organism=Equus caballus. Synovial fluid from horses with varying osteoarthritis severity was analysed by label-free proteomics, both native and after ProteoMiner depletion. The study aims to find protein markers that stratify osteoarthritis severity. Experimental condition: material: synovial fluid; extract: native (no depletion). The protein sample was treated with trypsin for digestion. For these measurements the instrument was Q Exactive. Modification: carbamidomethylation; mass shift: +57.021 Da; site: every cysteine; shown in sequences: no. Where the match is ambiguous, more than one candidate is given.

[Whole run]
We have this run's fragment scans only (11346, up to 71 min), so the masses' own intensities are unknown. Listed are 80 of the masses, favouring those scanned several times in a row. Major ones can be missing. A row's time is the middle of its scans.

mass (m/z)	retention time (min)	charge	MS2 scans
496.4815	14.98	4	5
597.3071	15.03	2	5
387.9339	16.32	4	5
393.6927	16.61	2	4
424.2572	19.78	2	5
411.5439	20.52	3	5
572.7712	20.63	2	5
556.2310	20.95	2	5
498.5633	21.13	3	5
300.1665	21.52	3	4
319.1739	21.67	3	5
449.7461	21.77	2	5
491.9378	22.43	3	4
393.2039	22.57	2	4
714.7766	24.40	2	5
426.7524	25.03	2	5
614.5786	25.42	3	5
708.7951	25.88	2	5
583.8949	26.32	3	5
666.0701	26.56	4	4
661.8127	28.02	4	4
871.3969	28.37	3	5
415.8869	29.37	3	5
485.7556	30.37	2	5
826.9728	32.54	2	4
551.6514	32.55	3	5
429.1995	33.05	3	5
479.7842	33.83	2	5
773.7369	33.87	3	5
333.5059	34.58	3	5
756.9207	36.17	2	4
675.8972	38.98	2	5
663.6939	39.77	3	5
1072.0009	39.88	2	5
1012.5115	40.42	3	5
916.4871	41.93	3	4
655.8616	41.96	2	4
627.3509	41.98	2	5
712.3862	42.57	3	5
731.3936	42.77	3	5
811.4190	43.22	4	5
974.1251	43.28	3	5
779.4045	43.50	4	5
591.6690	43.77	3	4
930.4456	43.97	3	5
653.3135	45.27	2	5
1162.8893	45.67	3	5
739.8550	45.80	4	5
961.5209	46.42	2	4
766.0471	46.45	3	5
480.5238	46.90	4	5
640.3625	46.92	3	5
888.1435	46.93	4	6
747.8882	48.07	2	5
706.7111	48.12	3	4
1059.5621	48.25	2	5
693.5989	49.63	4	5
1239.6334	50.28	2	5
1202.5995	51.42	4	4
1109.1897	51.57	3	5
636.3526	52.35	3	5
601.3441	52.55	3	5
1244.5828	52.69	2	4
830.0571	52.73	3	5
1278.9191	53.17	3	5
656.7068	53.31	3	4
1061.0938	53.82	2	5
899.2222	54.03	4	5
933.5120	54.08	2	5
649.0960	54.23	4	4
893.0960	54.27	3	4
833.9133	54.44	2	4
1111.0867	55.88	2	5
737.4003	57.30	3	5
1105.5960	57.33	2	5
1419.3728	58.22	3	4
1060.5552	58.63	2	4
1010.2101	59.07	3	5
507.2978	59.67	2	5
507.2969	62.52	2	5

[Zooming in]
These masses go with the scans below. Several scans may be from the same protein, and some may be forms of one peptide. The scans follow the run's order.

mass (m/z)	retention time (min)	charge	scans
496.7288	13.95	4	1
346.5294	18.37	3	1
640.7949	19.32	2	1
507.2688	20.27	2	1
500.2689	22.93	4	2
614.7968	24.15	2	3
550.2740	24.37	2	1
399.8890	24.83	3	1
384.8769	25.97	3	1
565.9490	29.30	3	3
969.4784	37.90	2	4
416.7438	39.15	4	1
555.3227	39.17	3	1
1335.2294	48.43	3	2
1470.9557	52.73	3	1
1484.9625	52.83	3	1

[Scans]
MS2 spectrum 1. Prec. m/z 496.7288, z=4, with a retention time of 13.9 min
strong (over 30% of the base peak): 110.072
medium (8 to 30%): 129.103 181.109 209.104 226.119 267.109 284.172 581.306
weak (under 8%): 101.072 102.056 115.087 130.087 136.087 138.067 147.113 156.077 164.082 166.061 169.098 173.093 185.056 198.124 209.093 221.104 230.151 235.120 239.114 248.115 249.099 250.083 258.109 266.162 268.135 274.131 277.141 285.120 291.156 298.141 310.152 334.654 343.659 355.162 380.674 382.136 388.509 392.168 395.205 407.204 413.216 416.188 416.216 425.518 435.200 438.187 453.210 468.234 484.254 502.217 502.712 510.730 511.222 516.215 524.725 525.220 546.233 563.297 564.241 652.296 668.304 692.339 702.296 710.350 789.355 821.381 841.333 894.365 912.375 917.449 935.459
Ranking:
  HATKDDN[+0.9840]EHPQEPAEHK	99%
Protein: Serpin family A member 1 (SERPINA1, A0A5F5PRE7)
Identified fragments: 101.072 = Imm-Q, 102.056 = Imm-E, 110.072 = Imm-H, 129.103 = y1-H2O, 130.087 = y1-NH3, 147.113 = y1, 169.098 = int. PA, 173.093 = int. AT, 181.109 = a2, 198.124 = int. PQ-CO, 209.104 = b2, 226.119 = int. PQ, 230.151 = int. TK, 235.120 = int. HP, 239.114 = int. EH-CO, 249.099 = int. EH-H2O, 258.109 = int. QE, 266.162 = y2-H2O, 267.109 = int. EH, 268.135 = b5-H2O++, 277.141 = b5++, 284.172 = y2, 291.156 = y5++, 298.141 = int. EPA, 310.152 = b3, 334.654 = b6++, 355.162 = int. PQE, 382.136 = int. N[+0.9840]EH, 392.168 = b7++, 395.205 = y3-H2O, 413.216 = y3, 416.216 = int. ATKD, 425.518 = b11+++, 435.200 = int. PAEH, 468.234 = y8++, 484.254 = y4, 516.215 = y13+++, 525.220 = b9++, 563.297 = y5-H2O, 581.306 = y5, 652.296 = int. PQEPAE, 668.304 = b6, 692.339 = y6-H2O, 702.296 = b12++, 710.350 = y6, 821.381 = y7-NH3, 894.365 = b8-H2O, 912.375 = b8, 917.449 = y8-H2O, 935.459 = y8

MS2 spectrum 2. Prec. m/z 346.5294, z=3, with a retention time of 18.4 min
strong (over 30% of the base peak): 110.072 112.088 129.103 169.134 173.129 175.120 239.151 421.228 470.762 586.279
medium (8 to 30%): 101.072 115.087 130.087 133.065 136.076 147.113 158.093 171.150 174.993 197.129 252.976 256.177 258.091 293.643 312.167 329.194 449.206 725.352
Ranking:
  PVVRPCPGR	99%
Protein: Alpha-2-HS-glycoprotein (AHSG, A0A5F5Q0V8)
Identified fragments: 112.088 = Imm-R-NH3, 158.093 = y1-NH3, 169.134 = a2, 175.120 = y1, 197.129 = b2, 256.177 = int. VR, 258.091 = int. PC, 293.643 = y5++, 312.167 = y3-NH3, 329.194 = y3, 421.228 = y7++, 470.762 = y8++, 586.279 = y5, 725.352 = y6-NH3

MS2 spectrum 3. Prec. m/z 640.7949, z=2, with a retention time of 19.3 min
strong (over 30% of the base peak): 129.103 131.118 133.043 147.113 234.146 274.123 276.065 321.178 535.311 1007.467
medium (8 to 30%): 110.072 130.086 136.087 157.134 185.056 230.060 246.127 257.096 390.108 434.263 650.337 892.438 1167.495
Ranking:
  ICDNQDTISSK	99%
Protein: Albumin (ALB, P02769, Bos taurus), a common contaminant
Identified fragments: 129.103 = y1-H2O, 130.086 = y1-NH3, 133.043 = Imm-C(cam), 147.113 = y1, 234.146 = y2, 246.127 = a2, 274.123 = b2, 276.065 = int. CD, 321.178 = y3, 390.108 = int. CDN, 434.263 = y4, 535.311 = y5, 650.337 = y6, 892.438 = y8, 1007.467 = y9, 1167.495 = y10

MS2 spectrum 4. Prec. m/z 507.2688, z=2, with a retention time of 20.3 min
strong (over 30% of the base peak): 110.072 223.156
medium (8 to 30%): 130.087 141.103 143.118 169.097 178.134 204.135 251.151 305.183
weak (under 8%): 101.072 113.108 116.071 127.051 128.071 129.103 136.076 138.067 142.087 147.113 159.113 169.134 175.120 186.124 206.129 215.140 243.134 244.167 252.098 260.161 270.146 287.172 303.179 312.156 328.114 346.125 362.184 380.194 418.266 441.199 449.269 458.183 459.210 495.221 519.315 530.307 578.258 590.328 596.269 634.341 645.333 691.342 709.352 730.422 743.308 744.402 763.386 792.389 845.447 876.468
Ranking: none found

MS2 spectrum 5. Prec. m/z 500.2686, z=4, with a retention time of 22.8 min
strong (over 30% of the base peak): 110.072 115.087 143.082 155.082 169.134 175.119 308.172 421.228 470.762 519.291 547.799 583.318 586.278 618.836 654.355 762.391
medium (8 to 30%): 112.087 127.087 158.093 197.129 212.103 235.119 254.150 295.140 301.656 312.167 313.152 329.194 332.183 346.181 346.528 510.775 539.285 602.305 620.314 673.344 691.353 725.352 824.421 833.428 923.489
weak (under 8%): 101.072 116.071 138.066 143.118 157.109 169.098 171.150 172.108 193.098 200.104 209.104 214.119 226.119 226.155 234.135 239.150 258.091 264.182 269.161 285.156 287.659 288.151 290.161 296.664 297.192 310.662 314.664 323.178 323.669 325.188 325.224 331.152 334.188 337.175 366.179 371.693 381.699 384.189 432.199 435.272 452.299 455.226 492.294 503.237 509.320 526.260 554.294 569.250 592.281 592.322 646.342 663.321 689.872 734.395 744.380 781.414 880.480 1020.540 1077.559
Relative to scan 2, this peptide measures about 960.48 Da heavier. The peaks in common include scan 2's y1, y3, y5, y7++ and y8++.
Ranking:
  VAHPNTAAAAGPVVRPCPGR	99%
Protein: Alpha-2-HS-glycoprotein (AHSG, A0A5F5Q0V8)
Identified fragments: 110.072 = Imm-H, 112.087 = Imm-R-NH3, 115.087 = int. AA-CO, 127.087 = int. GP-CO, 143.082 = int. AA, 143.118 = a2, 155.082 = int. GP, 157.109 = y1-H2O, 158.093 = y1-NH3, 169.134 = int. PV-CO, 175.119 = y1, 197.129 = int. PV, 200.104 = int. AAG, 209.104 = int. AH, 212.103 = int. PN, 214.119 = int. AAA, 226.119 = int. AGP, 235.119 = int. HP, 254.150 = int. GPV, 258.091 = int. PC, 285.156 = int. AAAA, 290.161 = b3-H2O, 295.140 = int. PNT-H2O, 301.656 = b6-H2O++, 308.172 = b3, 310.662 = b6++, 312.167 = y3-NH3, 313.152 = int. PNT, 325.188 = int. AGPV, 329.194 = y3, 337.175 = b7-H2O++, 346.181 = b7++, 346.528 = y9+++, 371.693 = y6++, 381.699 = b8++, 384.189 = int. PNTA, 421.228 = y7++, 452.299 = int. PVVR, 455.226 = int. PNTAA, 470.762 = y8++, 510.775 = y9-NH3++, 519.291 = y9++, 526.260 = int. PNTAAA, 539.285 = y10-NH3++, 547.799 = y10++, 569.250 = y5-NH3, 583.318 = y11++, 586.278 = y5, 592.322 = a6, 602.305 = b6-H2O, 618.836 = y12++, 620.314 = b6, 654.355 = y13++, 673.344 = b7-H2O, 689.872 = y14++, 691.353 = b7, 725.352 = y6-NH3, 734.395 = a8, 744.380 = b8-H2O, 762.391 = b8, 824.421 = y7-NH3, 833.428 = b9, 923.489 = y8-NH3, 1020.540 = y9-NH3, 1077.559 = y10-NH3

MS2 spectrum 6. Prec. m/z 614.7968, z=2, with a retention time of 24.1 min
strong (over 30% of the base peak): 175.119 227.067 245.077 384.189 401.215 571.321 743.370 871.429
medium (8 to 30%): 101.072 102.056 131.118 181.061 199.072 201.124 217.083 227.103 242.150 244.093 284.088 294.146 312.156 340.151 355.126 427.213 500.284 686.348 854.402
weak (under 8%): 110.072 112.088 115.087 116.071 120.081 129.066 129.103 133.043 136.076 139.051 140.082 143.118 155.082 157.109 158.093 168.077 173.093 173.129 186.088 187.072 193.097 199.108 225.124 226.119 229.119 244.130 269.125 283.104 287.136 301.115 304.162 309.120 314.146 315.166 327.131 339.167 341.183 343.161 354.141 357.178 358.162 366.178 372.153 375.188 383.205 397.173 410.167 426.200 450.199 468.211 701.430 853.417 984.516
Ranking:
  EDLQGDAVPER	99%
Protein: Serpin family A member 1 (SERPINA1, A0A5F5PRE7)
Identified fragments: 101.072 = Imm-Q, 102.056 = a1, 112.088 = Imm-R-NH3, 157.109 = y1-H2O, 158.093 = y1-NH3, 175.119 = y1, 186.088 = int. QG, 187.072 = int. DA, 199.108 = int. PE-CO, 201.124 = int. DL-CO, 217.083 = a2, 227.067 = b2-H2O, 227.103 = int. PE, 229.119 = int. DL, 242.150 = int. LQ, 244.093 = int. GDA, 245.077 = b2, 287.136 = y2-NH3, 301.115 = int. QGD, 304.162 = y2, 340.151 = b3-H2O, 343.161 = int. GDAV, 357.178 = int. DLQ, 358.162 = b3, 372.153 = int. QGDA, 383.205 = y3-H2O, 384.189 = y3-NH3, 401.215 = y3, 427.213 = y8-H2O++, 468.211 = b4-H2O, 500.284 = y4, 571.321 = y5, 686.348 = y6, 743.370 = y7, 853.417 = y8-H2O, 854.402 = y8-NH3, 871.429 = y8, 984.516 = y9

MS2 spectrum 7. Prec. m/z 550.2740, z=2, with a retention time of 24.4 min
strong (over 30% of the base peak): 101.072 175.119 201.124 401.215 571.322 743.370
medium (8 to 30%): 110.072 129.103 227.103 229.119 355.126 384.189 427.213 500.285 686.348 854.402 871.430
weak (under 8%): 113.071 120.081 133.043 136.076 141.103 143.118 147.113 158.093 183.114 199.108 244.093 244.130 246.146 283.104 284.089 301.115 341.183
Relative to scan 6, the neutral mass is about 129.05 Da lighter. The peaks in common include scan 6's y1, y3, y4, y5, y6, y7 and y8. Shifted by that mass: scan 6's b3 to 229.119 (b2 here).
Ranking:
  DLQGDAVPER	99%
Protein: Serpin family A member 1 (SERPINA1, A0A5F5PRE7)
Identified fragments: 101.072 = Imm-Q, 158.093 = y1-NH3, 175.119 = y1, 199.108 = int. PE-CO, 201.124 = a2, 227.103 = int. PE, 229.119 = b2, 244.093 = int. GDA, 301.115 = int. QGD, 384.189 = y3-NH3, 401.215 = y3, 427.213 = y8-H2O++, 500.285 = y4, 571.322 = y5, 686.348 = y6, 743.370 = y7, 854.402 = y8-NH3, 871.430 = y8

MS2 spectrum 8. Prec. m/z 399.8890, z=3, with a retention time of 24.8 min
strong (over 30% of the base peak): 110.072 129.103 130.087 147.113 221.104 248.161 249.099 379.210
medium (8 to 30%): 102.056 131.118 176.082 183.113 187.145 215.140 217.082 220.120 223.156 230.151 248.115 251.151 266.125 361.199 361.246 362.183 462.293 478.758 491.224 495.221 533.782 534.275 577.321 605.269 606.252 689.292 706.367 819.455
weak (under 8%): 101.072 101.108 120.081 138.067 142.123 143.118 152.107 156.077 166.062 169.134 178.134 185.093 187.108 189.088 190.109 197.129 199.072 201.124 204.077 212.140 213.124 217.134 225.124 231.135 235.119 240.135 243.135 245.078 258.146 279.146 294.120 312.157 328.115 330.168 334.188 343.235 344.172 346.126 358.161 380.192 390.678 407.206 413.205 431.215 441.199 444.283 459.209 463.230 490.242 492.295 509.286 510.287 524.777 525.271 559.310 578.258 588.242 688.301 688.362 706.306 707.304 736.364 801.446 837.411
Ranking:
  LQHLEDTLTK	99%
Protein: Serpin family A member 1 (SERPINA1, A0A5F5PRE7)
Identified fragments: 101.072 = Imm-Q, 101.108 = Imm-K, 102.056 = Imm-E, 110.072 = Imm-H, 129.103 = y1-H2O, 130.087 = y1-NH3, 147.113 = y1, 187.145 = int. TL-CO, 189.088 = int. DT-CO, 190.109 = b3++, 197.129 = int. TL-H2O, 199.072 = int. DT-H2O, 215.140 = int. TL, 217.082 = int. DT, 223.156 = int. HL-CO, 225.124 = b2-NH3, 230.151 = y2-H2O, 231.135 = y2-NH3, 243.135 = int. LE, 245.078 = int. ED, 248.161 = y2, 251.151 = int. HL, 266.125 = int. QH, 312.157 = int. DTL-H2O, 328.115 = int. EDT-H2O, 330.168 = int. DTL, 343.235 = y3-H2O, 346.126 = int. EDT, 358.161 = int. LED, 361.199 = b3-H2O, 361.246 = y3, 362.183 = b3-NH3, 379.210 = b3, 380.192 = int. HLE, 431.215 = int. DTLT, 444.283 = y4-H2O, 459.209 = int. LEDT, 462.293 = y4, 478.758 = y8++, 492.295 = b4, 495.221 = int. HLED, 533.782 = y9-H2O++, 534.275 = y9-NH3++, 559.310 = y5-H2O, 577.321 = y5, 706.367 = y6, 736.364 = b6, 819.455 = y7, 837.411 = b7

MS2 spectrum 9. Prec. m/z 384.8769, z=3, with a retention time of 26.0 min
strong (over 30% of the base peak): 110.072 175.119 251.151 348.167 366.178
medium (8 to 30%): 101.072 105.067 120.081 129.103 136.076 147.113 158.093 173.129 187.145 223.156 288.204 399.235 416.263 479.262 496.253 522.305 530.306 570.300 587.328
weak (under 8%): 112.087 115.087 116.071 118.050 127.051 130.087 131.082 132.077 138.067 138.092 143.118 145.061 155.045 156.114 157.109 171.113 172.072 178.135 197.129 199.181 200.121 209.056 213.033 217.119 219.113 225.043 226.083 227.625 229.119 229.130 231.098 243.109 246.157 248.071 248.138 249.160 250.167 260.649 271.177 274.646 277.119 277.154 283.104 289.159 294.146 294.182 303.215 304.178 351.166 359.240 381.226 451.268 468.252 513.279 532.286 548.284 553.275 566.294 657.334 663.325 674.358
Ranking:
  HLDLSGNQLR	99%
Protein: Leucine rich alpha-2-glycoprotein 1 (LRG1, A0A9L0T558)
Identified fragments: 101.072 = Imm-Q, 110.072 = Imm-H, 112.087 = Imm-R-NH3, 127.051 = int. SG-H2O, 145.061 = int. SG, 157.109 = y1-H2O, 158.093 = y1-NH3, 172.072 = int. GN, 175.119 = y1, 200.121 = y3-NH3++, 223.156 = a2, 229.119 = int. LD, 243.109 = int. NQ, 251.151 = b2, 271.177 = y2-NH3, 274.646 = b5-H2O++, 288.204 = y2, 348.167 = b3-H2O, 366.178 = b3, 399.235 = y3-NH3, 416.263 = y3, 451.268 = a4, 479.262 = b4, 513.279 = y4-NH3, 530.306 = y4, 548.284 = b5-H2O, 566.294 = b5, 570.300 = y5-NH3, 587.328 = y5, 657.334 = y6-NH3, 674.358 = y6

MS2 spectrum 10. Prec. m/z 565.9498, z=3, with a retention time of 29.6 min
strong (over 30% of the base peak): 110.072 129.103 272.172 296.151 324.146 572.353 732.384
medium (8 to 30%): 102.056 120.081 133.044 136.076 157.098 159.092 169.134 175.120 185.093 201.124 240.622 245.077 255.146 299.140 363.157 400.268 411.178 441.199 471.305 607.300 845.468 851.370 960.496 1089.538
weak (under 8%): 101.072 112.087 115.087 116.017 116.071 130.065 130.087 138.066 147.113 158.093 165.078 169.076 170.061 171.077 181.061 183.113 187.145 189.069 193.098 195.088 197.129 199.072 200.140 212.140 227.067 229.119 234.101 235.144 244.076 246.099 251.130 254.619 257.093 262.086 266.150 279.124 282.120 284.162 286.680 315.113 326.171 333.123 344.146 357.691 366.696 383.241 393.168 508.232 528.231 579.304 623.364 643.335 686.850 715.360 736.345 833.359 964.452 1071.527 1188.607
Ranking:
  HWSPVEDICTAKPR	99%
Protein: Antithrombin-III (SERPINC1, A0A9L0S3J2)
Identified fragments: 102.056 = Imm-E, 110.072 = Imm-H, 112.087 = Imm-R-NH3, 133.044 = Imm-C(cam), 157.098 = int. SP-CO, 158.093 = y1-NH3, 159.092 = Imm-W, 169.134 = int. PV-CO, 175.120 = y1, 185.093 = int. SP, 197.129 = int. PV, 200.140 = int. AK, 201.124 = int. VE-CO, 227.067 = int. ED-H2O, 229.119 = int. VE, 244.076 = int. CT-H2O, 245.077 = int. ED, 254.619 = b4++, 255.146 = y2-NH3, 262.086 = int. CT, 266.150 = int. SPV-H2O, 272.172 = y2, 284.162 = int. SPV, 286.680 = y5++, 296.151 = a2, 315.113 = int. CTA-H2O, 324.146 = b2, 326.171 = int. PVE, 333.123 = int. CTA, 344.146 = int. VED, 357.691 = y6-H2O++, 366.696 = y6++, 383.241 = y3-NH3, 393.168 = b3-H2O, 400.268 = y3, 411.178 = b3, 441.199 = int. PVED, 471.305 = y4, 508.232 = b4, 572.353 = y5, 579.304 = a5, 607.300 = b5, 643.335 = y11++, 686.850 = y12++, 715.360 = y6-NH3, 732.384 = y6, 736.345 = b6, 833.359 = b7-H2O, 845.468 = y7, 851.370 = b7, 960.496 = y8, 964.452 = b8, 1071.527 = y9-H2O, 1089.538 = y9, 1188.607 = y10

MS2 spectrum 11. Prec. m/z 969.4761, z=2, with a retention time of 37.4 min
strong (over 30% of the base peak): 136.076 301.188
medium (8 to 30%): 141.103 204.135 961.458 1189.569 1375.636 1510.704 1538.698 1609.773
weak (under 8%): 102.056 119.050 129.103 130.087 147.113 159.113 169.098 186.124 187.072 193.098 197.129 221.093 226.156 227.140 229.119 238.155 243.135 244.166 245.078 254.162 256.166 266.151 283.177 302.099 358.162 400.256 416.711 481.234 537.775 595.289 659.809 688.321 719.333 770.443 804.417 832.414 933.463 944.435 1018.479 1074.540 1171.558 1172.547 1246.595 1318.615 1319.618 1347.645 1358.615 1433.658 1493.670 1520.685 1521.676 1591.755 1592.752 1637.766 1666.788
Ranking: unknown

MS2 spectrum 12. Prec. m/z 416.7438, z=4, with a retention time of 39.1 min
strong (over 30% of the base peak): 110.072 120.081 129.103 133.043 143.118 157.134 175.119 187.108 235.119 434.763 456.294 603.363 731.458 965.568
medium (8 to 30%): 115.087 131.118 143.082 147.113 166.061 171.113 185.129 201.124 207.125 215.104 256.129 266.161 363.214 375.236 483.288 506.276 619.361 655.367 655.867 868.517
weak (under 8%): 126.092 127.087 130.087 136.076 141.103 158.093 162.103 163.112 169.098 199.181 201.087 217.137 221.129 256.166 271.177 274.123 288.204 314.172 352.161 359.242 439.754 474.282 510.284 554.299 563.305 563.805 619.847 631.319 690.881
Ranking:
  GLIAALCPHKFPALR	99%
Protein: Monocyte differentiation antigen CD14 (CD14, Q9TTT3)
Identified fragments: 110.072 = Imm-H, 115.087 = int. AA-CO, 120.081 = Imm-F, 133.043 = Imm-C(cam), 141.103 = int. PA-CO, 143.082 = int. AA, 143.118 = a2, 157.134 = int. IA-CO, 158.093 = y1-NH3, 169.098 = int. PA, 171.113 = b2, 175.119 = y1, 185.129 = int. IA, 207.125 = int. PH-CO, 235.119 = int. PH, 256.166 = int. IAA, 266.161 = int. HK, 271.177 = y2-NH3, 274.123 = int. LC, 288.204 = y2, 359.242 = y3, 363.214 = int. PHK, 434.763 = y7++, 456.294 = y4, 483.288 = y8++, 510.284 = int. PHKF, 563.305 = y9++, 563.805 = y9++ iso1, 603.363 = y5, 619.847 = y10++, 655.367 = y11++, 655.867 = y11++ iso1, 690.881 = y12++, 731.458 = y6, 868.517 = y7, 965.568 = y8

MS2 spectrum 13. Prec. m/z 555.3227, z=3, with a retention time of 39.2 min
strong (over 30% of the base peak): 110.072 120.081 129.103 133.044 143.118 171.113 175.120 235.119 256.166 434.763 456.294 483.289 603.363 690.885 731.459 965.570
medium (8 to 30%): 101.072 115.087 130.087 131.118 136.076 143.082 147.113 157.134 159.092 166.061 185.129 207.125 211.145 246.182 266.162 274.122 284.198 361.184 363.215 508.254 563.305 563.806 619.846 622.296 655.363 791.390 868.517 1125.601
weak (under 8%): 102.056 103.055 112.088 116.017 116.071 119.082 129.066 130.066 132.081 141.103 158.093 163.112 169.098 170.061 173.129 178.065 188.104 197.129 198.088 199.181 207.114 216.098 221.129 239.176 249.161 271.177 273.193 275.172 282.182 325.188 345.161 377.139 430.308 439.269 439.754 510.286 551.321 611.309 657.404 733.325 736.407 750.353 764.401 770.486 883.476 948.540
The same neutral mass as scan 12, in a different charge state and at about the same time. Shared peaks include scan 12's y7, y7++, y8, y8++, y9++, y10++, y11++ and y12++.
Ranking:
  GLIAALCPHKFPALR	99%
Protein: Monocyte differentiation antigen CD14 (CD14, Q9TTT3)
Identified fragments: 110.072 = Imm-H, 112.088 = Imm-R-NH3, 115.087 = int. AA-CO, 120.081 = Imm-F, 133.044 = Imm-C(cam), 141.103 = int. PA-CO, 143.082 = int. AA, 143.118 = a2, 157.134 = int. IA-CO, 158.093 = y1-NH3, 169.098 = int. PA, 171.113 = b2, 175.120 = y1, 185.129 = int. IA, 207.125 = int. PH-CO, 235.119 = int. PH, 256.166 = int. IAA, 266.162 = int. HK, 271.177 = y2-NH3, 274.122 = int. LC, 282.182 = int. PAL, 284.198 = b3, 345.161 = int. ALC, 363.215 = int. PHK, 434.763 = y7++, 439.269 = y4-NH3, 456.294 = y4, 483.289 = y8++, 510.286 = int. PHKF, 563.305 = y9++, 603.363 = y5, 619.846 = y10++, 655.363 = y11++, 690.885 = y12++, 731.459 = y6, 868.517 = y7, 948.540 = y8-NH3, 965.570 = y8, 1125.601 = y9

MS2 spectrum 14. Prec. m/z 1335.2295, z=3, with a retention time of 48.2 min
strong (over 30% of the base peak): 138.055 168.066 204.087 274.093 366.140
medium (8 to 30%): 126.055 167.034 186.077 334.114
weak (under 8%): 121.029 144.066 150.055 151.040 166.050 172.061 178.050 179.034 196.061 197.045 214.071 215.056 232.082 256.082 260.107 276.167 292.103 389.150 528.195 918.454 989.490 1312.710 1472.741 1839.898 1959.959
Ranking: unknown

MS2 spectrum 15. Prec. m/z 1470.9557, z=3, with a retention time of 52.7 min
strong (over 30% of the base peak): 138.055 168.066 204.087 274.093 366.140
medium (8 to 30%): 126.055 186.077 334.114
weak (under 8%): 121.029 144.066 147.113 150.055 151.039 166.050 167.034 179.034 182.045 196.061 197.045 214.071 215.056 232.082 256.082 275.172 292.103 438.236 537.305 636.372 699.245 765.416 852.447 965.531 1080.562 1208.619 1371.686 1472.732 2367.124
Ranking: unidentified

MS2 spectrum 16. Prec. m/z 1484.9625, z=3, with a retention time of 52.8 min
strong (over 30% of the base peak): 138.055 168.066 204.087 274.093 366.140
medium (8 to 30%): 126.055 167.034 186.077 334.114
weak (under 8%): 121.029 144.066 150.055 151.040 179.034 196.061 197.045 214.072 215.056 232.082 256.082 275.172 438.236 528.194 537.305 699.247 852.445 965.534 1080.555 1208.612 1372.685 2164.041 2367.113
Ranking:
  SITFNETYQDISEVVYGAK carrying about 2288 Da of N-glycan of unsettled composition, taking the precursor as the M+1 isotope peak	90%
Protein: Antithrombin-III (SERPINC1, A0A9L0S3J2)
Identified fragments: 138.055 = oxonium HexNAc fragment, 144.066 = oxonium HexNAc fragment, 168.066 = oxonium HexNAc-2H2O, 186.077 = oxonium HexNAc-H2O, 204.087 = oxonium HexNAc, 274.093 = oxonium NeuAc-H2O, 275.172 = y3, 366.140 = oxonium HexHexNAc, 438.236 = y4, 528.194 = oxonium Hex2HexNAc, 537.305 = y5, 852.445 = y8, 965.534 = y9, 1080.555 = y10, 1208.612 = y11, 2164.041 = Y0, 2367.113 = Y1

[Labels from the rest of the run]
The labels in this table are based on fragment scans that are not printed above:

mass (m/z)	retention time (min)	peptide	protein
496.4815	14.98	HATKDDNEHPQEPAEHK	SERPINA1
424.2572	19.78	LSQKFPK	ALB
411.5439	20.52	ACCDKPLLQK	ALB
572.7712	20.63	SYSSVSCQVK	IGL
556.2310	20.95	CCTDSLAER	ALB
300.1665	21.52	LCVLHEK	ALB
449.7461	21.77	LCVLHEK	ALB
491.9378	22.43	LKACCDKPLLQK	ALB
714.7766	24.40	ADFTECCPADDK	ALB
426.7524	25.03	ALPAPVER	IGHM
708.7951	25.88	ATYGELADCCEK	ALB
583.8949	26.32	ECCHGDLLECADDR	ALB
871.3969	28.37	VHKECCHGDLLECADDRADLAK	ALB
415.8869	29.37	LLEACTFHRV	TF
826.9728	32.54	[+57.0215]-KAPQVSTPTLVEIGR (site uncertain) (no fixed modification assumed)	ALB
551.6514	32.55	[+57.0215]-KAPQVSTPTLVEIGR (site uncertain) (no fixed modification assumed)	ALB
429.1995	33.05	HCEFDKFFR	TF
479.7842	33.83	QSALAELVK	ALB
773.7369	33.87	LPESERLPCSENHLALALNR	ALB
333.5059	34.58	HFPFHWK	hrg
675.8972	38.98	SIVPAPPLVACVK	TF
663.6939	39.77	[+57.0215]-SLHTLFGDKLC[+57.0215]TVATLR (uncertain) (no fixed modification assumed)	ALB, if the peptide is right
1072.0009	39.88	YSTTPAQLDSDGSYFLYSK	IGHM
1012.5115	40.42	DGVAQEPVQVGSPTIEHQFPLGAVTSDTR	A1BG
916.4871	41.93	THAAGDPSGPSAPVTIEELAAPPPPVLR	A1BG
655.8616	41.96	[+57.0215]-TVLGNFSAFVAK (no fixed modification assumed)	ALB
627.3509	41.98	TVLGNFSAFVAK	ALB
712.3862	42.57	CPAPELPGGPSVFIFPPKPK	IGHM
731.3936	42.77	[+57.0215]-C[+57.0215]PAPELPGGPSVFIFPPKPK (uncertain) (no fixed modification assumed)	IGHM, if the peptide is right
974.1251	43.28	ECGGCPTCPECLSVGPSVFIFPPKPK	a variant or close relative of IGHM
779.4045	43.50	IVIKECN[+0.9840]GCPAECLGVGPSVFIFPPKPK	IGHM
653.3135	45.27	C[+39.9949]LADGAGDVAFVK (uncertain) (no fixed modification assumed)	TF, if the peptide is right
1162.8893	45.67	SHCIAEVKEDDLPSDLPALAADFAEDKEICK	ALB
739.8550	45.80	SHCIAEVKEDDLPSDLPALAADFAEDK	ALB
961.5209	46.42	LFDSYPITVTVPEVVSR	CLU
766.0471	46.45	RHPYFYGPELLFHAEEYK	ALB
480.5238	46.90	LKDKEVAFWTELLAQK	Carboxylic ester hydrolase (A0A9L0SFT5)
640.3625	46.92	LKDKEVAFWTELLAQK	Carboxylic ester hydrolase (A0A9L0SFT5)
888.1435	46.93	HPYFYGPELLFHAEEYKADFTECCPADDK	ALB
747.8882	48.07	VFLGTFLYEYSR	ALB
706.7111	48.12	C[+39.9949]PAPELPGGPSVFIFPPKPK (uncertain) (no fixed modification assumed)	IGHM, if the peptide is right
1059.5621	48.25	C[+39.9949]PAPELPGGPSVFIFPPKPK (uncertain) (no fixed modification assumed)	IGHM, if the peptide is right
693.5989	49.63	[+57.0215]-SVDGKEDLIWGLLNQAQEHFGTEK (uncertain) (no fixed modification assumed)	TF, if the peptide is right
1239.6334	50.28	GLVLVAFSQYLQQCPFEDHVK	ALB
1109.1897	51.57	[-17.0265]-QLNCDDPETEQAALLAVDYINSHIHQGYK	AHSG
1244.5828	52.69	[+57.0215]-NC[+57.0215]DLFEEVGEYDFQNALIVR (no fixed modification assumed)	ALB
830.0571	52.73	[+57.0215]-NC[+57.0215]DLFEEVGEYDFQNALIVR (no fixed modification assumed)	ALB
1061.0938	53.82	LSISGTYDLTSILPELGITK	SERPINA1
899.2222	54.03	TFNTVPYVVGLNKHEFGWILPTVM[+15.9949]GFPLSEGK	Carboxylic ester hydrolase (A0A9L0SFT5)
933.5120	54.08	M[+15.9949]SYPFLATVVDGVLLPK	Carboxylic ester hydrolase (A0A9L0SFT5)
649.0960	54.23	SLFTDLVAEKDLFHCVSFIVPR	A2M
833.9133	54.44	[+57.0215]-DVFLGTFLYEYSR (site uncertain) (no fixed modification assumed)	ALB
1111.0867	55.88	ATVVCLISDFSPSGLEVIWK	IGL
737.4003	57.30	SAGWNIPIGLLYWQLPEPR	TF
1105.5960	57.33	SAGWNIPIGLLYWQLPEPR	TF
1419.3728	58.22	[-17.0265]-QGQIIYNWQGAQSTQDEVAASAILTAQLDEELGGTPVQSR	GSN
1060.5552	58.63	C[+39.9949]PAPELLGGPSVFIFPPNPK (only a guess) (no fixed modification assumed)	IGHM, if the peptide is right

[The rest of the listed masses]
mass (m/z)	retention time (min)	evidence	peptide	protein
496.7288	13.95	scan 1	HATKDDN[+0.9840]EHPQEPAEHK	SERPINA1
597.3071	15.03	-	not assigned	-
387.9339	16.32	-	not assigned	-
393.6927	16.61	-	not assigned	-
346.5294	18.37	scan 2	PVVRPCPGR	AHSG
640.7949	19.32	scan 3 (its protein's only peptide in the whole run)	ICDNQDTISSK	ALB of Bos taurus, a contaminant (rests on one peptide)
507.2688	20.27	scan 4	not assigned	-
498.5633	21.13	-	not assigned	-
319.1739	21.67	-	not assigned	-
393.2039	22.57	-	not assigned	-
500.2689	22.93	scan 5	VAHPNTAAAAGPVVRPCPGR	AHSG
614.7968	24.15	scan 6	EDLQGDAVPER	SERPINA1
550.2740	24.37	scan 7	DLQGDAVPER	SERPINA1
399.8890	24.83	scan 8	LQHLEDTLTK	SERPINA1
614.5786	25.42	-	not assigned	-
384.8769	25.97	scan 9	HLDLSGNQLR	LRG1
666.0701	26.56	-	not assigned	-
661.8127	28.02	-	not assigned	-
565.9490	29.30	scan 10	HWSPVEDICTAKPR	SERPINC1
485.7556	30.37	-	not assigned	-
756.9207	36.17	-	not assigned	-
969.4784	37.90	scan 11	not assigned	-
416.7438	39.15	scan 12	GLIAALCPHKFPALR	CD14
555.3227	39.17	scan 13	GLIAALCPHKFPALR	CD14
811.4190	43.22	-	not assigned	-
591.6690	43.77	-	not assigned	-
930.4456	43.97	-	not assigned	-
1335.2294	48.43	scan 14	not assigned	-
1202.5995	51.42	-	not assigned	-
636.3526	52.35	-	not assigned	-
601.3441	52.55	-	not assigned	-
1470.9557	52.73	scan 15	not assigned	-
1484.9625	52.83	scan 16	SITFNETYQDISEVVYGAK plus an N-glycan near 2288 Da; its composition is open, taking the precursor as the M+1 isotope peak	SERPINC1
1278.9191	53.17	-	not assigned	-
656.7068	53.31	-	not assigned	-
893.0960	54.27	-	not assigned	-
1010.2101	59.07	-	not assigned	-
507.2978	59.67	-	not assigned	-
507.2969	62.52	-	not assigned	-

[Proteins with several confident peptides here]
- Scans 1, 6, 7 and 8: 4 peptides of Serpin family A member 1 (SERPINA1, A0A5F5PRE7). These scans cover residues 25-52 and 287-296 of its 462 residues.
- Scans 2 and 5: 2 peptides of Alpha-2-HS-glycoprotein (AHSG, A0A5F5Q0V8). These scans cover residues 338-357 of its 363 residues.
- Scans 10 and 16: 2 peptides of Antithrombin-III (SERPINC1, A0A9L0S3J2). These scans cover residues 94-107 and 245-263 of its 524 residues.